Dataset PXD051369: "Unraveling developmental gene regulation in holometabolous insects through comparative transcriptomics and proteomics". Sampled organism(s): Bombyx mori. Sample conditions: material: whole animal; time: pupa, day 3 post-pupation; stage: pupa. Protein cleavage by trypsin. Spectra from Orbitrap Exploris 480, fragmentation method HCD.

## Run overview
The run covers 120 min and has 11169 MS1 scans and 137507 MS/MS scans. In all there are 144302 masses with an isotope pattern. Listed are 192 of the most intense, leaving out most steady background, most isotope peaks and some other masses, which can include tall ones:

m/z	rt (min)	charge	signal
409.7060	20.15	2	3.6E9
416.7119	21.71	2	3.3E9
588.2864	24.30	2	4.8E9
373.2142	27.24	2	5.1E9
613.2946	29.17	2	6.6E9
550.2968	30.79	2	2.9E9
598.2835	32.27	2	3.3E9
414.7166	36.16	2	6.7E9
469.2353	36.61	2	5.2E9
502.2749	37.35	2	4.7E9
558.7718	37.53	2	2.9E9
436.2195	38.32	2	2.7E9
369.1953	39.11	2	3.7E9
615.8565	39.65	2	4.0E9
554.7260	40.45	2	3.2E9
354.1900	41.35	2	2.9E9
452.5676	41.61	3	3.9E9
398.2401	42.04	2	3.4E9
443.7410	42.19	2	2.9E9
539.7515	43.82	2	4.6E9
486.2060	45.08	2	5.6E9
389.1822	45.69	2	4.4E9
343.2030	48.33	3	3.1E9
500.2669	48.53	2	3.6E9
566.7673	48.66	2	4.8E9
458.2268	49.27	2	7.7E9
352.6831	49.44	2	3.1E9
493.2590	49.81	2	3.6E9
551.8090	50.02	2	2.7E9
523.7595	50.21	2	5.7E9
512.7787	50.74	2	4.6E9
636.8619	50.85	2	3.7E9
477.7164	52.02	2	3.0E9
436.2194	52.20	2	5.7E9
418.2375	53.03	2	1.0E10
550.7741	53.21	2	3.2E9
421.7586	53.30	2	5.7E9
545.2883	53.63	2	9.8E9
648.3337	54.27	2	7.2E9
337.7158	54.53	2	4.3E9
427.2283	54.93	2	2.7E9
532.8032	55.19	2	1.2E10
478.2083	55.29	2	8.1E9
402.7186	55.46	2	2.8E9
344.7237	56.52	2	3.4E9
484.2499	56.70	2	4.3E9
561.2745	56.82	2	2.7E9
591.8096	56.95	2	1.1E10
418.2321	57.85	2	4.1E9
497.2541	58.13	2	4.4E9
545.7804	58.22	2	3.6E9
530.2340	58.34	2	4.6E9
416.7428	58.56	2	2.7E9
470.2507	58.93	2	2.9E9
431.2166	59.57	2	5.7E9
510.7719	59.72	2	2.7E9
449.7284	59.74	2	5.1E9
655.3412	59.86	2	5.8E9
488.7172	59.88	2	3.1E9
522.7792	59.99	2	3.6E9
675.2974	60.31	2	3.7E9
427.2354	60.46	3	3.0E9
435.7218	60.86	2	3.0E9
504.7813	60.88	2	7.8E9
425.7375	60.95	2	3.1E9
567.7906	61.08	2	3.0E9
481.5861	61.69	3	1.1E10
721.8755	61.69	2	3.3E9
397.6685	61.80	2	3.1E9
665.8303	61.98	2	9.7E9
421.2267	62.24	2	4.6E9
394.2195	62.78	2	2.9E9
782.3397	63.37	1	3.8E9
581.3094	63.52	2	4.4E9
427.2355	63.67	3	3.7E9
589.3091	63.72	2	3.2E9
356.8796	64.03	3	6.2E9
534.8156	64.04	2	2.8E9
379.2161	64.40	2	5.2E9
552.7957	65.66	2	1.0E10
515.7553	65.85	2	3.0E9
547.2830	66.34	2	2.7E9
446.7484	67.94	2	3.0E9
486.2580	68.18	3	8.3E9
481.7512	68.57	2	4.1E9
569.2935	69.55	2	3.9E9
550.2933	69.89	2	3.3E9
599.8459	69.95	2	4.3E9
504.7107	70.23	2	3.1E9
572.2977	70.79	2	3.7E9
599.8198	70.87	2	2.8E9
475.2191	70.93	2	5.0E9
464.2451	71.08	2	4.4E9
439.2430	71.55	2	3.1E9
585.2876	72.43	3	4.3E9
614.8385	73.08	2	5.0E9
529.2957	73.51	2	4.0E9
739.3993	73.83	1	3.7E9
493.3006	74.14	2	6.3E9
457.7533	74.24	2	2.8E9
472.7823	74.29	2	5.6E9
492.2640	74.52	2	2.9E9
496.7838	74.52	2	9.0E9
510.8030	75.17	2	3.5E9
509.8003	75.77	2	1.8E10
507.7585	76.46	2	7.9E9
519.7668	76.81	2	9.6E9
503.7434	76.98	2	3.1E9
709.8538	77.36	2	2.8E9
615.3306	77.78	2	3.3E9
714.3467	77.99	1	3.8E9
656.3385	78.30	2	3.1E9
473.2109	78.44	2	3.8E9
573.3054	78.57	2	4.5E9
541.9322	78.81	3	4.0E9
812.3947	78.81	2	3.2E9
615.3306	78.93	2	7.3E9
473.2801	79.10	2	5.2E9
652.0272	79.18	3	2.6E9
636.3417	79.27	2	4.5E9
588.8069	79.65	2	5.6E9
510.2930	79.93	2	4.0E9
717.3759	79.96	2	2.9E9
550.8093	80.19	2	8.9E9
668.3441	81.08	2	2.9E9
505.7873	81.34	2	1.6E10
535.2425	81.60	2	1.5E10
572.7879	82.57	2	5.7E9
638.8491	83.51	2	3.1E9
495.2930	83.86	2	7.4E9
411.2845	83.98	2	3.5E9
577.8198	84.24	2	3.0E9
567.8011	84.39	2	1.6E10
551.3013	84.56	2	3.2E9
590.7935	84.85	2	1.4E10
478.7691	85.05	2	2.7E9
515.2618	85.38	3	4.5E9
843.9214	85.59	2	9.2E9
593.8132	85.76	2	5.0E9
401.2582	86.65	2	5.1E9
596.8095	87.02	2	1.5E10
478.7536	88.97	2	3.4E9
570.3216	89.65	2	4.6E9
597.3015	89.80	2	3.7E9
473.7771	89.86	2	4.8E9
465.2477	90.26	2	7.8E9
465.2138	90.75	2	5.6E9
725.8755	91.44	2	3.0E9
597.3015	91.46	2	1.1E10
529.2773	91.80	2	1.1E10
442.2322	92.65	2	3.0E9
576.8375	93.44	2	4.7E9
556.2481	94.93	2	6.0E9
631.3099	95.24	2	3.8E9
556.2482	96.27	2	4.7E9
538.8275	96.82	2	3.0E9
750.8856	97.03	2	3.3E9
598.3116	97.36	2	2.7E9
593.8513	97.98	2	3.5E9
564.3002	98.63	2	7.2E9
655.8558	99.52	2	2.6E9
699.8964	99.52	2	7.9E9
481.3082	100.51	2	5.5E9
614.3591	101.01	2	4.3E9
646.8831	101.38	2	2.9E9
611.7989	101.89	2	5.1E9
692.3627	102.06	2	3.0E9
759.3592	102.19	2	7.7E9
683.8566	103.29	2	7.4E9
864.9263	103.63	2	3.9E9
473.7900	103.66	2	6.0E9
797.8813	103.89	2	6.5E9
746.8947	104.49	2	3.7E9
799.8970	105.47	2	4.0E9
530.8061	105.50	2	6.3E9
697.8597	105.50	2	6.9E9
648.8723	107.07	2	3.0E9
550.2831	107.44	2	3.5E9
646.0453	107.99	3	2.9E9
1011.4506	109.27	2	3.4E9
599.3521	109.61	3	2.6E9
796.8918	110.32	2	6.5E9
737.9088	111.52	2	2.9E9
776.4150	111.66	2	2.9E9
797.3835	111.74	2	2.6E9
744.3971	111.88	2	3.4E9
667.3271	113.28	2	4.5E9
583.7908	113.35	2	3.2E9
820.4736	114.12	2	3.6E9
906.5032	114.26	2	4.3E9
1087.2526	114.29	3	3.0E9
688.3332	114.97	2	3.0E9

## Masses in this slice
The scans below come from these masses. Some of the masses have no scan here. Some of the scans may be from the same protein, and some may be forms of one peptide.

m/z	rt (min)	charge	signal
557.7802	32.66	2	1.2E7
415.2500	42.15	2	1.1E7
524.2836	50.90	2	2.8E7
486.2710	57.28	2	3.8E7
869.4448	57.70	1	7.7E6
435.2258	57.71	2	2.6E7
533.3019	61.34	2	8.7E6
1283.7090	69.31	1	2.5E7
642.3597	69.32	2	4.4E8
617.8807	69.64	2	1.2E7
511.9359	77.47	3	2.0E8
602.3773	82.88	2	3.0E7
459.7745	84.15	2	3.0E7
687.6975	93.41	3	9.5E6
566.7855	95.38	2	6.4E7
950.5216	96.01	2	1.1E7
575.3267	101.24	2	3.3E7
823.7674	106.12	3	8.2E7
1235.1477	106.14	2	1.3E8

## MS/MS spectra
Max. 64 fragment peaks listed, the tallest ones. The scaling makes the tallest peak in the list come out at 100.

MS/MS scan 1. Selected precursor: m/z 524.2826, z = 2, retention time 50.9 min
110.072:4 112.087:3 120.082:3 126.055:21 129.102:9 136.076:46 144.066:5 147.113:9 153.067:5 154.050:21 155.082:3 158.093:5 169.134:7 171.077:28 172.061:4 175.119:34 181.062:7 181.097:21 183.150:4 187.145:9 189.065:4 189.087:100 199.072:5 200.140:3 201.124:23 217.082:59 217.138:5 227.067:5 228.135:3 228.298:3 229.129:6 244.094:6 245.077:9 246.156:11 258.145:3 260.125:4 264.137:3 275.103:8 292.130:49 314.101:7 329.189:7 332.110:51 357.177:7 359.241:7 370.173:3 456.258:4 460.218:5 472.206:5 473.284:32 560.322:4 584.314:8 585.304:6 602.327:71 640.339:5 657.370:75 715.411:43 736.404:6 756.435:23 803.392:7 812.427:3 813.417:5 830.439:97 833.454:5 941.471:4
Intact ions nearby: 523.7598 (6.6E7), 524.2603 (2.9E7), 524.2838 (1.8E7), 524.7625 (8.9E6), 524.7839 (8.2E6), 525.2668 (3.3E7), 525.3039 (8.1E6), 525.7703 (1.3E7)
Matched peaks:
mz,ion
175.119,y1
560.322,y5
657.370,y6
329.189,y6++
756.435,y7
292.130,b2
158.093,y1-NH3
640.339,y6-NH3
275.103,b2-NH3
264.137,a2
370.173,internal PGSQ
112.087,immonium R-NH3
136.076,immonium Y
Candidates, best first:
1. YQVPGSQLR (prob. 65%)
2. YQVPSGQLR (prob. 5%)
Source protein: m7GpppX diphosphatase (101739862, A0A8R2R2X7), if the peptide is right
Another precursor seems to contribute: SEDIENLAR, 2+, precursor 523.76. Ions: b2 217.082, y2 246.156, b3 332.110, y3 359.241, y4 473.284, y5 602.327, y6 715.411, y7 830.439

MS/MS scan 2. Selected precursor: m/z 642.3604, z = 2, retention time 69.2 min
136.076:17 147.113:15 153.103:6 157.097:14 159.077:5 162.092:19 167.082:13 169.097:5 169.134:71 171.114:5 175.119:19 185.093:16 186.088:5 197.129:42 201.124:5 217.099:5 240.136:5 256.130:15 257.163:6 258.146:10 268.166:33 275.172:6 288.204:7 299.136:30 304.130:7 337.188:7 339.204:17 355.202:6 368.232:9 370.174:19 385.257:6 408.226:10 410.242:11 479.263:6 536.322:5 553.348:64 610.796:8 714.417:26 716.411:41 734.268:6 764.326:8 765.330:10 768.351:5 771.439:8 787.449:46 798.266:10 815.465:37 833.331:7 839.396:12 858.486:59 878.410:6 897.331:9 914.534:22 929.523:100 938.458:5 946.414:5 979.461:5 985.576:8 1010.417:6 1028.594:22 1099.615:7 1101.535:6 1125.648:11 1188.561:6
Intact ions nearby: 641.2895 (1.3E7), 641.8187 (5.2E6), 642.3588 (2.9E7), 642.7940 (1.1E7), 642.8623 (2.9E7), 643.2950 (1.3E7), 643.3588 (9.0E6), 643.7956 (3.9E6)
Matched peaks:
mz,ion
175.119,y1
288.204,y2
385.257,y3
553.348,y5
716.411,y6
787.449,y7
858.486,y8
929.523,y9
1028.594,y10
1125.648,y11
159.077,b2
256.130,b3
355.202,b4
368.232,y3-NH3
536.322,y5-NH3
337.188,b4-H2O
408.226,b5-H2O
479.263,b6-H2O
169.097,internal AP
169.134,internal PV-CO
171.114,internal VA
197.129,internal PV
268.166,internal APV
339.204,internal APVA
410.242,internal PVAAA
136.076,immonium Y
Candidates, best first:
1. SAPVAAAYPAPLR (prob. 99%)
Source protein: Putative cuticle protein (BmorCPR70, C0H6R2)

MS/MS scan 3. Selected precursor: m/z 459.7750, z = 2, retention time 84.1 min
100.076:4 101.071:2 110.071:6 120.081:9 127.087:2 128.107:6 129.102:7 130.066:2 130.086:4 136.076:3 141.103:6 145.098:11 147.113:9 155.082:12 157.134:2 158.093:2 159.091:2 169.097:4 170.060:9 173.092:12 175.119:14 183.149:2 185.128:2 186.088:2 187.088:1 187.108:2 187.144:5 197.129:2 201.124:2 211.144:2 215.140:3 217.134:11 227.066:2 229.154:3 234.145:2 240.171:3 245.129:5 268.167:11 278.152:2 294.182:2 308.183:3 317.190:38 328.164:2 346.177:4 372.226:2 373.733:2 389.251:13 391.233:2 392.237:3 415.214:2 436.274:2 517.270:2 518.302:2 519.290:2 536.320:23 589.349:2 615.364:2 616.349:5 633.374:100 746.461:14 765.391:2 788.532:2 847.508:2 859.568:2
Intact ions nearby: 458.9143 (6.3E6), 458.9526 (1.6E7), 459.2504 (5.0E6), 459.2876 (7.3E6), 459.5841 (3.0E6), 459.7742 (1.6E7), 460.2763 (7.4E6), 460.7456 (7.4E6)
Matched peaks:
mz,ion
175.119,y1
389.251,y3
536.320,y4
633.374,y5
317.190,y5++
746.461,y6
373.733,y6++
847.508,y7
173.092,b2
158.093,y1-NH3
372.226,y3-NH3
519.290,y4-NH3
615.364,y5-H2O
616.349,y5-NH3
308.183,y5-H2O++
155.082,b2-H2O
268.167,b3-H2O
145.098,a2
183.149,internal LP-CO
187.144,internal TL-CO
197.129,internal TL-H2O
211.144,internal LP
215.140,internal TL
217.134,internal PF-CO
245.129,internal PF
328.164,internal PFT-H2O
346.177,internal PFT
120.081,immonium F
Candidates, best first:
1. ATLPFTIR (prob. 99%)
Source protein: m7GpppX diphosphatase (101739862, A0A8R2R2X7)

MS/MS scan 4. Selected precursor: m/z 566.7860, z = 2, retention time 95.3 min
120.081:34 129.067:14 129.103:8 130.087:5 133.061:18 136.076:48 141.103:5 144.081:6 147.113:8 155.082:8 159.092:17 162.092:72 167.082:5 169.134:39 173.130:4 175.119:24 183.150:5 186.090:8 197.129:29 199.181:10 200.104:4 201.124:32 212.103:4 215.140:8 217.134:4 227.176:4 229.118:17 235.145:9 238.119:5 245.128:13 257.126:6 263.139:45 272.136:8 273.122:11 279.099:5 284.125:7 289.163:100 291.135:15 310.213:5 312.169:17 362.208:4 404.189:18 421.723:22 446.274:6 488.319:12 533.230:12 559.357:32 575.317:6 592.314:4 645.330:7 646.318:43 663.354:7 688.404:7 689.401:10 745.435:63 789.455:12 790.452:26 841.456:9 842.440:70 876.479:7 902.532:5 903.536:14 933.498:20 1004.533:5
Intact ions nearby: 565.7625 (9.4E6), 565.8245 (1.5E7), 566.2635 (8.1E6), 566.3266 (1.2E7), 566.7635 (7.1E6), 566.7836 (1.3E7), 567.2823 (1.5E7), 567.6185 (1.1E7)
Matched peaks: no assignments
Candidates, best first: unidentified

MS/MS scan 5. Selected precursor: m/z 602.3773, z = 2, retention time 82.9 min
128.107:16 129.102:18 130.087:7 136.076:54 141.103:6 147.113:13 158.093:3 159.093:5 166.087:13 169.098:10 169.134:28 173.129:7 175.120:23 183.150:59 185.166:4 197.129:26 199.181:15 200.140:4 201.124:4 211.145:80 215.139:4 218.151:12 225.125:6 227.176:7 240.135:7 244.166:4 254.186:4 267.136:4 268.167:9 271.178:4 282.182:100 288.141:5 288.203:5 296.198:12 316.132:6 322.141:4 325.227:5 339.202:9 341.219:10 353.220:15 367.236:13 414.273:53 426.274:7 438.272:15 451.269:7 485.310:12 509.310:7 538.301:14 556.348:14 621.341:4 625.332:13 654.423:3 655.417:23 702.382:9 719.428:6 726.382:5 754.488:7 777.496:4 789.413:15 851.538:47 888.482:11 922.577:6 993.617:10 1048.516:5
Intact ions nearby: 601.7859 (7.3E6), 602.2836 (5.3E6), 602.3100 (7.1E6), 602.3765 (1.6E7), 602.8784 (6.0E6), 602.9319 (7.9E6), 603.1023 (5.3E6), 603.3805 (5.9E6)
Matched peaks:
mz,ion
147.113,y1
218.151,y2
414.273,y4
485.310,y5
556.348,y6
655.417,y7
754.488,y8
851.538,y9
426.274,y9++
922.577,y10
993.617,y11
211.145,b2
282.182,b3
353.220,b4
129.102,y1-H2O
130.087,y1-NH3
200.140,y2-H2O
201.124,y2-NH3
183.150,a2
254.186,a3
325.227,a4
141.103,internal AP-CO
169.098,internal AP
169.134,internal PV-CO
197.129,internal PV
240.135,internal AAP
268.167,internal APV
296.198,internal PVV
339.202,internal AAPV
341.219,internal VVAA
367.236,internal APVV
438.272,internal PVVAA
Candidates, best first:
1. [Delta:H(2)C(2)]-LAAAPVVAAPVAK (prob. 85%)
Source protein: Putative cuticle protein (BmorCPR70, C0H6R2)

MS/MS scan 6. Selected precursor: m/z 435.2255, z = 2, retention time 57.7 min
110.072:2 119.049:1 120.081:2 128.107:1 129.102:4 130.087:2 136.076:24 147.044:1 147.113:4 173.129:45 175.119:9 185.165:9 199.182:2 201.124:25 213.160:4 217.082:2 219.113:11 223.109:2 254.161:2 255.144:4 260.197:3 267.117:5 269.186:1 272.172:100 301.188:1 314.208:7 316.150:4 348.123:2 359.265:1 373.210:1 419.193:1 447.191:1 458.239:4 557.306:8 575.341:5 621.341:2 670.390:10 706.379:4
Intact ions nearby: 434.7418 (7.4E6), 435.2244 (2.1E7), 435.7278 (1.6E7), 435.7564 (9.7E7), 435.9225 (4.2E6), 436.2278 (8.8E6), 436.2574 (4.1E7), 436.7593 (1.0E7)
Matched peaks:
mz,ion
147.113,y1
260.197,y2
359.265,y3
575.341,y5
706.379,y6
129.102,y1-H2O
130.087,y1-NH3
267.117,a2
136.076,immonium Y
Candidates, best first:
1. YMTDVLK (prob. 99%)
Source protein: Major facilitator superfamily (MFS) profile domain-containing protein (A0A8R2C5T6)

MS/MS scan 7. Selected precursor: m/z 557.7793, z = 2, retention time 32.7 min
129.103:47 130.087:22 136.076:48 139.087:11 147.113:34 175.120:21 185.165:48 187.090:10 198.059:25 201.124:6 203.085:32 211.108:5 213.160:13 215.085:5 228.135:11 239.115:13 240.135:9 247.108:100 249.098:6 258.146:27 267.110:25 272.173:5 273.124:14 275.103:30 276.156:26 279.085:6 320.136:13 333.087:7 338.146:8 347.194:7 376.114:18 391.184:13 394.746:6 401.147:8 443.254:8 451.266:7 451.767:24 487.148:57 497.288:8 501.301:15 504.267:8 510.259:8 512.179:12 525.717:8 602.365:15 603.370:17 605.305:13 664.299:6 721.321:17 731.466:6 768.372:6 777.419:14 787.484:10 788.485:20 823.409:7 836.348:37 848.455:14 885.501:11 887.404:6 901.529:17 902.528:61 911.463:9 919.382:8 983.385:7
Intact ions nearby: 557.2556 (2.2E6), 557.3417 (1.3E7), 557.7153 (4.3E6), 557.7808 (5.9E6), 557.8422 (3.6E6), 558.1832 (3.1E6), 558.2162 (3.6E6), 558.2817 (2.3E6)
Matched peaks:
mz,ion
147.113,y1
276.156,y2
347.194,y3
510.259,y4
777.419,y7
848.455,y8
267.110,b2
338.146,b3
605.305,b6
768.372,b7
129.103,y1-H2O
130.087,y1-NH3
258.146,y2-H2O
249.098,b2-H2O
320.136,b3-H2O
239.115,a2
136.076,immonium Y
Candidates, best first:
1. HEAPGIYAEK (prob. 99%)
Source protein: m7GpppX diphosphatase (101739862, A0A8R2R2X7)
Another precursor seems to contribute: MM[Oxidation]DGC[Carbamidomethyl]LDEK, 2+, precursor 557.71. Ions: b2 279.085, y3 391.184, y4 504.267, y5 664.299, y6 721.321, y7 836.348, y8 983.385

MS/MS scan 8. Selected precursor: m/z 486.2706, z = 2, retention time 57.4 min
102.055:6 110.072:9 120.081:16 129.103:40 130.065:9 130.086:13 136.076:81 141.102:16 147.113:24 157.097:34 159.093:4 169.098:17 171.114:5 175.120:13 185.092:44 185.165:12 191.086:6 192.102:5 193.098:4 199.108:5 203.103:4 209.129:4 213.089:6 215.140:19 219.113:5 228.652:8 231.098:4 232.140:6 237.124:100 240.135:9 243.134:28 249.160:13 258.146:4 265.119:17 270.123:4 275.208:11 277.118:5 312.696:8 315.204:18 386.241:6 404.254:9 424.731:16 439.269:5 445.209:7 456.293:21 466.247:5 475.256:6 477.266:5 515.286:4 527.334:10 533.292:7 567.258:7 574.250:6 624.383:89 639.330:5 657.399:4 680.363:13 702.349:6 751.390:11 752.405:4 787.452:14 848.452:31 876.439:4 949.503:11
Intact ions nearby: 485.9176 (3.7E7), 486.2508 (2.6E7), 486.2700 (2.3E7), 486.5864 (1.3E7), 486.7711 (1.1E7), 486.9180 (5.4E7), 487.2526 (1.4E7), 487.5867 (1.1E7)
Matched peaks:
mz,ion
175.120,y1
456.293,y4
228.652,y4++
527.334,y5
624.383,y6
312.696,y6++
787.452,y7
185.092,b2
445.209,b4
439.269,y4-NH3
157.097,a2
477.266,p-H2O++
136.076,immonium Y
Candidates, best first:
1. [Acetyl]-AAYPAPIAR (prob. 80%)
Source protein: Putative cuticle protein (BmorCPR70, C0H6R2), if the peptide is right

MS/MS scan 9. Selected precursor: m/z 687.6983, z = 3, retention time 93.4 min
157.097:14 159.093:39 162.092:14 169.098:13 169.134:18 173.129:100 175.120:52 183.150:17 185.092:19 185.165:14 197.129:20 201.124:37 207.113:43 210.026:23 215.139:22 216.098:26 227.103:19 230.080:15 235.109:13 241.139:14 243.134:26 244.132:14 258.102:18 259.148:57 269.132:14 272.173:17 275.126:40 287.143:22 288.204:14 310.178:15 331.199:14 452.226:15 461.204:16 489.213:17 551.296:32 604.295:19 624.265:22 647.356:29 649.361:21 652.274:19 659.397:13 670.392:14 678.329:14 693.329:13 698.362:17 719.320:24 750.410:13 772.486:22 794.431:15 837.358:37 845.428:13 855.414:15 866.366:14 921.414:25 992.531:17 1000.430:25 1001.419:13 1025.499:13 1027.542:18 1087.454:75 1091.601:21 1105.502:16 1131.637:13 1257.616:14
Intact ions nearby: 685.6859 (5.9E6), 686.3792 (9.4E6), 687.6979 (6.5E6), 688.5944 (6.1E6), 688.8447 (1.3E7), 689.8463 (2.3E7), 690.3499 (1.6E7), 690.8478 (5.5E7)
Matched peaks:
mz,ion
310.178,y2
649.361,y5
750.410,y6
992.531,y8
1091.601,y9
235.109,b2
207.113,a2
Candidates, best first:
1. FSQQEVHIVLETPELYK picked at isotope +1 (prob. 70%)
Source protein: m7GpppX diphosphatase (101739862, A0A8R2R2X7), if the peptide is right

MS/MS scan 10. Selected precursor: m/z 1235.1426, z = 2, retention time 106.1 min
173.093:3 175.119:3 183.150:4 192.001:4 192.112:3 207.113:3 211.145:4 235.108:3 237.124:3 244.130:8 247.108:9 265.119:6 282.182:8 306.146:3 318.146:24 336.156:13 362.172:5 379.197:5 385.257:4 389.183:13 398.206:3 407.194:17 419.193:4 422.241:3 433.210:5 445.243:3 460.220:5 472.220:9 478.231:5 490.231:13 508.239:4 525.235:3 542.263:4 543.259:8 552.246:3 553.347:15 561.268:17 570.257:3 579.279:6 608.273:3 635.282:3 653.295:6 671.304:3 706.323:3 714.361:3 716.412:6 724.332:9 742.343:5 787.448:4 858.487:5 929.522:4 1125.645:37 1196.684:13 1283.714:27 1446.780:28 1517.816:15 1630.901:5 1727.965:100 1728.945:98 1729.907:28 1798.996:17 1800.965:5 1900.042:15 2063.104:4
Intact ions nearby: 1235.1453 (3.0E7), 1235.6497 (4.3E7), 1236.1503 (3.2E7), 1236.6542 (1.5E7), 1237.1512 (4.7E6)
Compared with scan 2, the neutral mass is about 1185.56 Da heavier. The peaks in common include scan 2's y1, y3, y5, y6, y7, y8, y9 and y11.
Matched peaks:
mz,ion
175.119,y1
385.257,y3
553.347,y5
716.412,y6
787.448,y7
858.487,y8
929.522,y9
1125.645,y11
1196.684,y12
1283.714,y13
1446.780,y14
1517.816,y15
1630.901,y16
1727.965,y17
1798.996,y18
1900.042,y19
2063.104,y20
265.119,b2
336.156,b3
407.194,b4
570.257,b5
671.304,b6
742.343,b7
247.108,b2-H2O
318.146,b3-H2O
389.183,b4-H2O
552.246,b5-H2O
653.295,b6-H2O
724.332,b7-H2O
237.124,a2
379.197,a4
542.263,a5
173.093,internal TA
183.150,internal PL-CO
207.113,internal AY-CO
211.145,internal PL
235.108,internal AY
244.130,internal TAA
282.182,internal APL
306.146,internal AAY
419.193,internal YSAP
433.210,internal YTAP
445.243,internal PLAY
Candidates, best first:
1. YTAAYTAPLAYSAPVAAAYPAPLR (prob. 99%)
Source protein: Putative cuticle protein (BmorCPR70, C0H6R2)

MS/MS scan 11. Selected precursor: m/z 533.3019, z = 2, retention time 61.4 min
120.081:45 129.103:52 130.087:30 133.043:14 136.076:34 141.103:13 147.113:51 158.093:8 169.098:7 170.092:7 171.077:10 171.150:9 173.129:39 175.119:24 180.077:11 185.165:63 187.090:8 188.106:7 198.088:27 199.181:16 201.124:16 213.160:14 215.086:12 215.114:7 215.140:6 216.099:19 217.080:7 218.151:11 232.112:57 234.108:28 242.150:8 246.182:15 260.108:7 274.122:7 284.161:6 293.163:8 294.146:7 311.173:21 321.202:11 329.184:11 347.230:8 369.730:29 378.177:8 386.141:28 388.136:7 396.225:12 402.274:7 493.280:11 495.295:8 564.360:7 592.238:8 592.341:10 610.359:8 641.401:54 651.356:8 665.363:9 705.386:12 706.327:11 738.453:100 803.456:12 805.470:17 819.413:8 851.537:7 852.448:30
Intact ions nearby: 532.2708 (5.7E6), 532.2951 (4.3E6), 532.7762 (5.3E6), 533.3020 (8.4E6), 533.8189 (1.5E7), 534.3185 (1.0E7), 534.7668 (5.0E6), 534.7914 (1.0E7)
Matched peaks:
mz,ion
147.113,y1
665.363,y5
201.124,b2
129.103,y1-H2O
130.087,y1-NH3
284.161,b3-H2O
173.129,a2
136.076,immonium Y
Candidates, best first:
1. SLTVLQYNK (prob. 40%)
2. VIFTEQTVK picked at isotope +1 (prob. 25%)
Source protein: RRM domain-containing protein (101736108, A0A8R1WKF0), if the peptide is right
Another precursor seems to contribute: QSLPPGLQVK, 2+, precursor 533.82. Ions: b2 216.099, y2 246.182, b3 329.184, y6 641.401, y7 738.453, y8 851.537

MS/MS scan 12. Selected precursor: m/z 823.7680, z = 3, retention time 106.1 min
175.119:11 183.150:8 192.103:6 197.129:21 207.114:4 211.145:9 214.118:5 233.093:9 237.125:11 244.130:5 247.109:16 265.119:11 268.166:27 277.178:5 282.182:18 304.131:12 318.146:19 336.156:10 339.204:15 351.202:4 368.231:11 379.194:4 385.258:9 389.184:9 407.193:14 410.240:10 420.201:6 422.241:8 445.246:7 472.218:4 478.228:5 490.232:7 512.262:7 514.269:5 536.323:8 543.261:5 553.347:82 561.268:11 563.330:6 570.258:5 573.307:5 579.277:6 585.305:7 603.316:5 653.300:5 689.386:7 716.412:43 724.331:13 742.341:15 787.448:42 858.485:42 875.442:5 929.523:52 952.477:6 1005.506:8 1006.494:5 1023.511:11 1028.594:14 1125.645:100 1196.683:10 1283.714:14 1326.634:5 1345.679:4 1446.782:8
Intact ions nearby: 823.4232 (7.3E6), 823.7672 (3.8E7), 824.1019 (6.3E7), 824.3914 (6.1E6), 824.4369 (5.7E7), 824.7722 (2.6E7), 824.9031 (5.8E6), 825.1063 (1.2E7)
Same neutral mass as scan 10, at another charge and at about the same time. Recurring here: scan 10's y6, y7, y8, y9, y11, y12, y13 and y14.
Matched peaks:
mz,ion
175.119,y1
385.258,y3
553.347,y5
277.178,y5++
716.412,y6
787.448,y7
858.485,y8
929.523,y9
1028.594,y10
1125.645,y11
563.330,y11++
1196.683,y12
1283.714,y13
1446.782,y14
265.119,b2
336.156,b3
407.193,b4
570.258,b5
742.341,b7
952.477,b9
1023.511,b10
368.231,y3-NH3
536.323,y5-NH3
247.109,b2-H2O
318.146,b3-H2O
389.184,b4-H2O
653.300,b6-H2O
724.331,b7-H2O
1005.506,b10-H2O
1326.634,b13-H2O
237.125,a2
183.150,internal PL-CO
197.129,internal PV
211.145,internal PL
214.118,internal AAA
244.130,internal TAA
268.166,internal APV
282.182,internal APL
339.204,internal APVA
410.240,internal PVAAA
445.246,internal PLAY
573.307,internal PVAAAY
603.316,internal PLAYSA
Candidates, best first:
1. YTAAYTAPLAYSAPVAAAYPAPLR (prob. 99%)
Source protein: Putative cuticle protein (BmorCPR70, C0H6R2)

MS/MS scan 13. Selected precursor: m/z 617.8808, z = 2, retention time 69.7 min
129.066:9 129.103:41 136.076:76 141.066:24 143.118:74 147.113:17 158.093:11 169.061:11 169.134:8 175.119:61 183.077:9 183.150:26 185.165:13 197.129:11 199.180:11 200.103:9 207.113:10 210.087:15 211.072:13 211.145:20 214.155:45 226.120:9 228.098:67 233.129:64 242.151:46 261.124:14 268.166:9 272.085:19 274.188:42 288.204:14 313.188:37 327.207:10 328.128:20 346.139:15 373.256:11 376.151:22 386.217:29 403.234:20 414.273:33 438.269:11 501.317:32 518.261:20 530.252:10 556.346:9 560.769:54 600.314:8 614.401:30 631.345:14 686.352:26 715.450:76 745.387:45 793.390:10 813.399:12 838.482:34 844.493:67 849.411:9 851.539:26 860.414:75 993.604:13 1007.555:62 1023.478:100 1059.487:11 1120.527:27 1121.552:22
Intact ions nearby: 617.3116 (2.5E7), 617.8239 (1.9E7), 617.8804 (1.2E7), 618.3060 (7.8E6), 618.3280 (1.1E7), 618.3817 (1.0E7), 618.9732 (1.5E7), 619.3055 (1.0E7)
Against scan 5, this peptide measures about 31.01 Da heavier. The peaks in common include that scan's y1, y4, y6, y9 and y11. Shifted by that mass: that scan's b2 to 242.151, b3 to 313.188.
Matched peaks:
mz,ion
147.113,y1
414.273,y4
556.346,y6
851.539,y9
993.604,y11
242.151,b2
313.188,b3
129.103,y1-H2O
143.118,a1
214.155,a2
Candidates, best first:
1. [Carbamidomethyl]-LAAAPVVAAPVAK (prob. 65%)
Source protein: Putative cuticle protein (BmorCPR70, C0H6R2), if the peptide is right

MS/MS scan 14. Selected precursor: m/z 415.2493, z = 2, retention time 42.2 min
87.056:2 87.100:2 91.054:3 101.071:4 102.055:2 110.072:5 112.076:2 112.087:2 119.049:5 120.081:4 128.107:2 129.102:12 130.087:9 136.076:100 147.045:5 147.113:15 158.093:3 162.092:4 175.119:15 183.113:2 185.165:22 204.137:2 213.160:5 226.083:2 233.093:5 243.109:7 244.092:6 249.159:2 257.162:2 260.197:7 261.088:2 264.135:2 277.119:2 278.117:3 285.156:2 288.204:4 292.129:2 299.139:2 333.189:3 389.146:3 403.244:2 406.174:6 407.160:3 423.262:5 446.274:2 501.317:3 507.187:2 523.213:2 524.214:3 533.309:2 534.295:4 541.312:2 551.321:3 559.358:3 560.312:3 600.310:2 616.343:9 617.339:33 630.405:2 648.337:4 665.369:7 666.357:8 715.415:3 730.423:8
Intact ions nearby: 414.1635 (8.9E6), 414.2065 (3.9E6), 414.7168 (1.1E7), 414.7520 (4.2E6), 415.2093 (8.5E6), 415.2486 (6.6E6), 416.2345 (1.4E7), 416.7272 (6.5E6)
Matched peaks:
mz,ion
175.119,y1
333.189,y3
446.274,y4
560.312,y5
617.339,y6
730.423,y7
213.160,b2
158.093,y1-NH3
600.310,y6-NH3
551.321,b6-NH3
185.165,a2
285.156,internal LGN
87.056,immonium N
112.087,immonium R-NH3
Candidates, best first:
1. VLGNIASR (prob. 99%)
Source protein: RRM domain-containing protein (101736108, A0A8R1WKF0)

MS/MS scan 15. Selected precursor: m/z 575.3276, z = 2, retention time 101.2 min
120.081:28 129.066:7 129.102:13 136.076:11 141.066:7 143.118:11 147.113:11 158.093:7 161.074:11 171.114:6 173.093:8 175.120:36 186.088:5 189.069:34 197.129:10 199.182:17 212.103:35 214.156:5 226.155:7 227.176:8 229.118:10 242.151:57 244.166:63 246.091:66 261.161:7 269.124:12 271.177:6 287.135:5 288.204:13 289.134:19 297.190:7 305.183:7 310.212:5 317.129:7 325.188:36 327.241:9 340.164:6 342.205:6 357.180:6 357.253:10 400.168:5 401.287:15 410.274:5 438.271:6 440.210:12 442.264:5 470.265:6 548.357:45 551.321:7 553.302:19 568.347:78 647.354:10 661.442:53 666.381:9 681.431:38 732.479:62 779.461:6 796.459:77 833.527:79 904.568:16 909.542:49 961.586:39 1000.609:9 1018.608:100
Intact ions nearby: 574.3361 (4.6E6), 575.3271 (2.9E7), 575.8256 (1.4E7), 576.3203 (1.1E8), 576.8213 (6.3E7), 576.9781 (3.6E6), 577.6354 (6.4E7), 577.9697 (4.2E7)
Matched peaks:
mz,ion
175.120,y1
288.204,y2
401.287,y3
548.357,y4
661.442,y5
732.479,y6
833.527,y7
904.568,y8
961.586,y9
1018.608,y10
189.069,b2
246.091,b3
317.129,b4
158.093,y1-NH3
271.177,y2-NH3
400.168,b5-H2O
161.074,a2
289.134,a4
129.066,internal GA
173.093,internal AT
186.088,internal GGA
199.182,internal IL-CO
227.176,internal IL
261.161,internal LF
287.135,internal GGAT
120.081,immonium F
Candidates, best first:
1. MGGATALFILR (prob. 99%)
Source protein: Major facilitator superfamily (MFS) profile domain-containing protein (A0A8R2C5T6)

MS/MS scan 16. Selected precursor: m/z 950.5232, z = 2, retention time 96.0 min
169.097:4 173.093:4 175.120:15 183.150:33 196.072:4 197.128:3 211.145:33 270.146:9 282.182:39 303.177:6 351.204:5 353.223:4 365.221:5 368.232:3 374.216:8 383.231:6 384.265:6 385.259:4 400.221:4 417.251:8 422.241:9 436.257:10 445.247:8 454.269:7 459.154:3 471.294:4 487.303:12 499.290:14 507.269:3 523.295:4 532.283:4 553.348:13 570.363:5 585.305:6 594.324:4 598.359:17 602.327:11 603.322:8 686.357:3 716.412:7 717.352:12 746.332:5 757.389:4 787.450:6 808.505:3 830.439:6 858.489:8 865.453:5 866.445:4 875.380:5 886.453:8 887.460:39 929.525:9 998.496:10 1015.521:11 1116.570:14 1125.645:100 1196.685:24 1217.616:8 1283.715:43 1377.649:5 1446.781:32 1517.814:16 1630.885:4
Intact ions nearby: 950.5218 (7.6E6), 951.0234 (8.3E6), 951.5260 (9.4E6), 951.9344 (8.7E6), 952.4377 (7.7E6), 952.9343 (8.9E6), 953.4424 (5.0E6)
Relative to scan 10, the neutral mass is about 569.24 Da lighter. The peaks in common include scan 10's y7, y8, y9, y11, y12, y13, y14 and y15.
Matched peaks:
mz,ion
175.120,y1
385.259,y3
553.348,y5
716.412,y6
787.450,y7
858.489,y8
929.525,y9
1125.645,y11
1196.685,y12
1283.715,y13
1446.781,y14
1517.814,y15
173.093,b2
270.146,b3
383.231,b4
454.269,b5
368.232,y3-NH3
365.221,b4-H2O
436.257,b5-H2O
686.357,b7-H2O
757.389,b8-H2O
169.097,internal AP
183.150,internal PL-CO
197.128,internal PV
211.145,internal PL
282.182,internal APL
353.223,internal APLA
445.247,internal PLAY
532.283,internal PLAYS
Candidates, best first:
1. TAPLAYSAPVAAAYPAPLR (prob. 99%)
Source protein: Putative cuticle protein (BmorCPR70, C0H6R2)

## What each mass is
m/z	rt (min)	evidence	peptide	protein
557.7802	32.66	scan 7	HEAPGIYAEK	m7GpppX diphosphatase (A0A8R2R2X7)
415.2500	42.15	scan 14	VLGNIASR	RRM domain-containing protein (A0A8R1WKF0)
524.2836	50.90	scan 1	YQVPGSQLR (uncertain)	m7GpppX diphosphatase (A0A8R2R2X7), if the peptide is right
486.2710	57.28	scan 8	[Acetyl]-AAYPAPIAR (uncertain)	BmorCPR70, if the peptide is right
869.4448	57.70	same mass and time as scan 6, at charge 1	YMTDVLK	Major facilitator superfamily (MFS) profile domain-containing protein (A0A8R2C5T6)
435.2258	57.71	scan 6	YMTDVLK	Major facilitator superfamily (MFS) profile domain-containing protein (A0A8R2C5T6)
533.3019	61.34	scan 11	SLTVLQYNK (only a guess)	RRM domain-containing protein (A0A8R1WKF0), if the peptide is right
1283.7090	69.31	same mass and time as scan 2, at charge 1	SAPVAAAYPAPLR	BmorCPR70
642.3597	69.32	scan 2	SAPVAAAYPAPLR	BmorCPR70
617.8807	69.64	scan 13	[Carbamidomethyl]-LAAAPVVAAPVAK (uncertain)	BmorCPR70, if the peptide is right
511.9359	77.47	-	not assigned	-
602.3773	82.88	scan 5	[Delta:H(2)C(2)]-LAAAPVVAAPVAK	BmorCPR70
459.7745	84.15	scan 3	ATLPFTIR	m7GpppX diphosphatase (A0A8R2R2X7)
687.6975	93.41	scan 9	FSQQEVHIVLETPELYK picked at isotope +1 (uncertain)	m7GpppX diphosphatase (A0A8R2R2X7), if the peptide is right
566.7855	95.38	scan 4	not assigned	-
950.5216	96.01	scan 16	TAPLAYSAPVAAAYPAPLR	BmorCPR70
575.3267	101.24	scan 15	MGGATALFILR	Major facilitator superfamily (MFS) profile domain-containing protein (A0A8R2C5T6)
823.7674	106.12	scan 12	YTAAYTAPLAYSAPVAAAYPAPLR	BmorCPR70
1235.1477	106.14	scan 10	YTAAYTAPLAYSAPVAAAYPAPLR	BmorCPR70

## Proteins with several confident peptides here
- Scans 2, 5, 10, 12 and 16: 4 peptides of Putative cuticle protein (BmorCPR70, C0H6R2). These scans cover residues 145-181 of its 194 residues. Scans 8 and 13 may belong here too.
- Scans 3 and 7: 2 peptides of m7GpppX diphosphatase (101739862, A0A8R2R2X7). These scans cover residues 273-282 and 303-310 of its 336 residues. Scans 1 and 9 may belong here too.
- Scans 6 and 15: 2 peptides of Major facilitator superfamily (MFS) profile domain-containing protein (A0A8R2C5T6). These scans cover residues 147-157 and 308-314 of its 515 residues.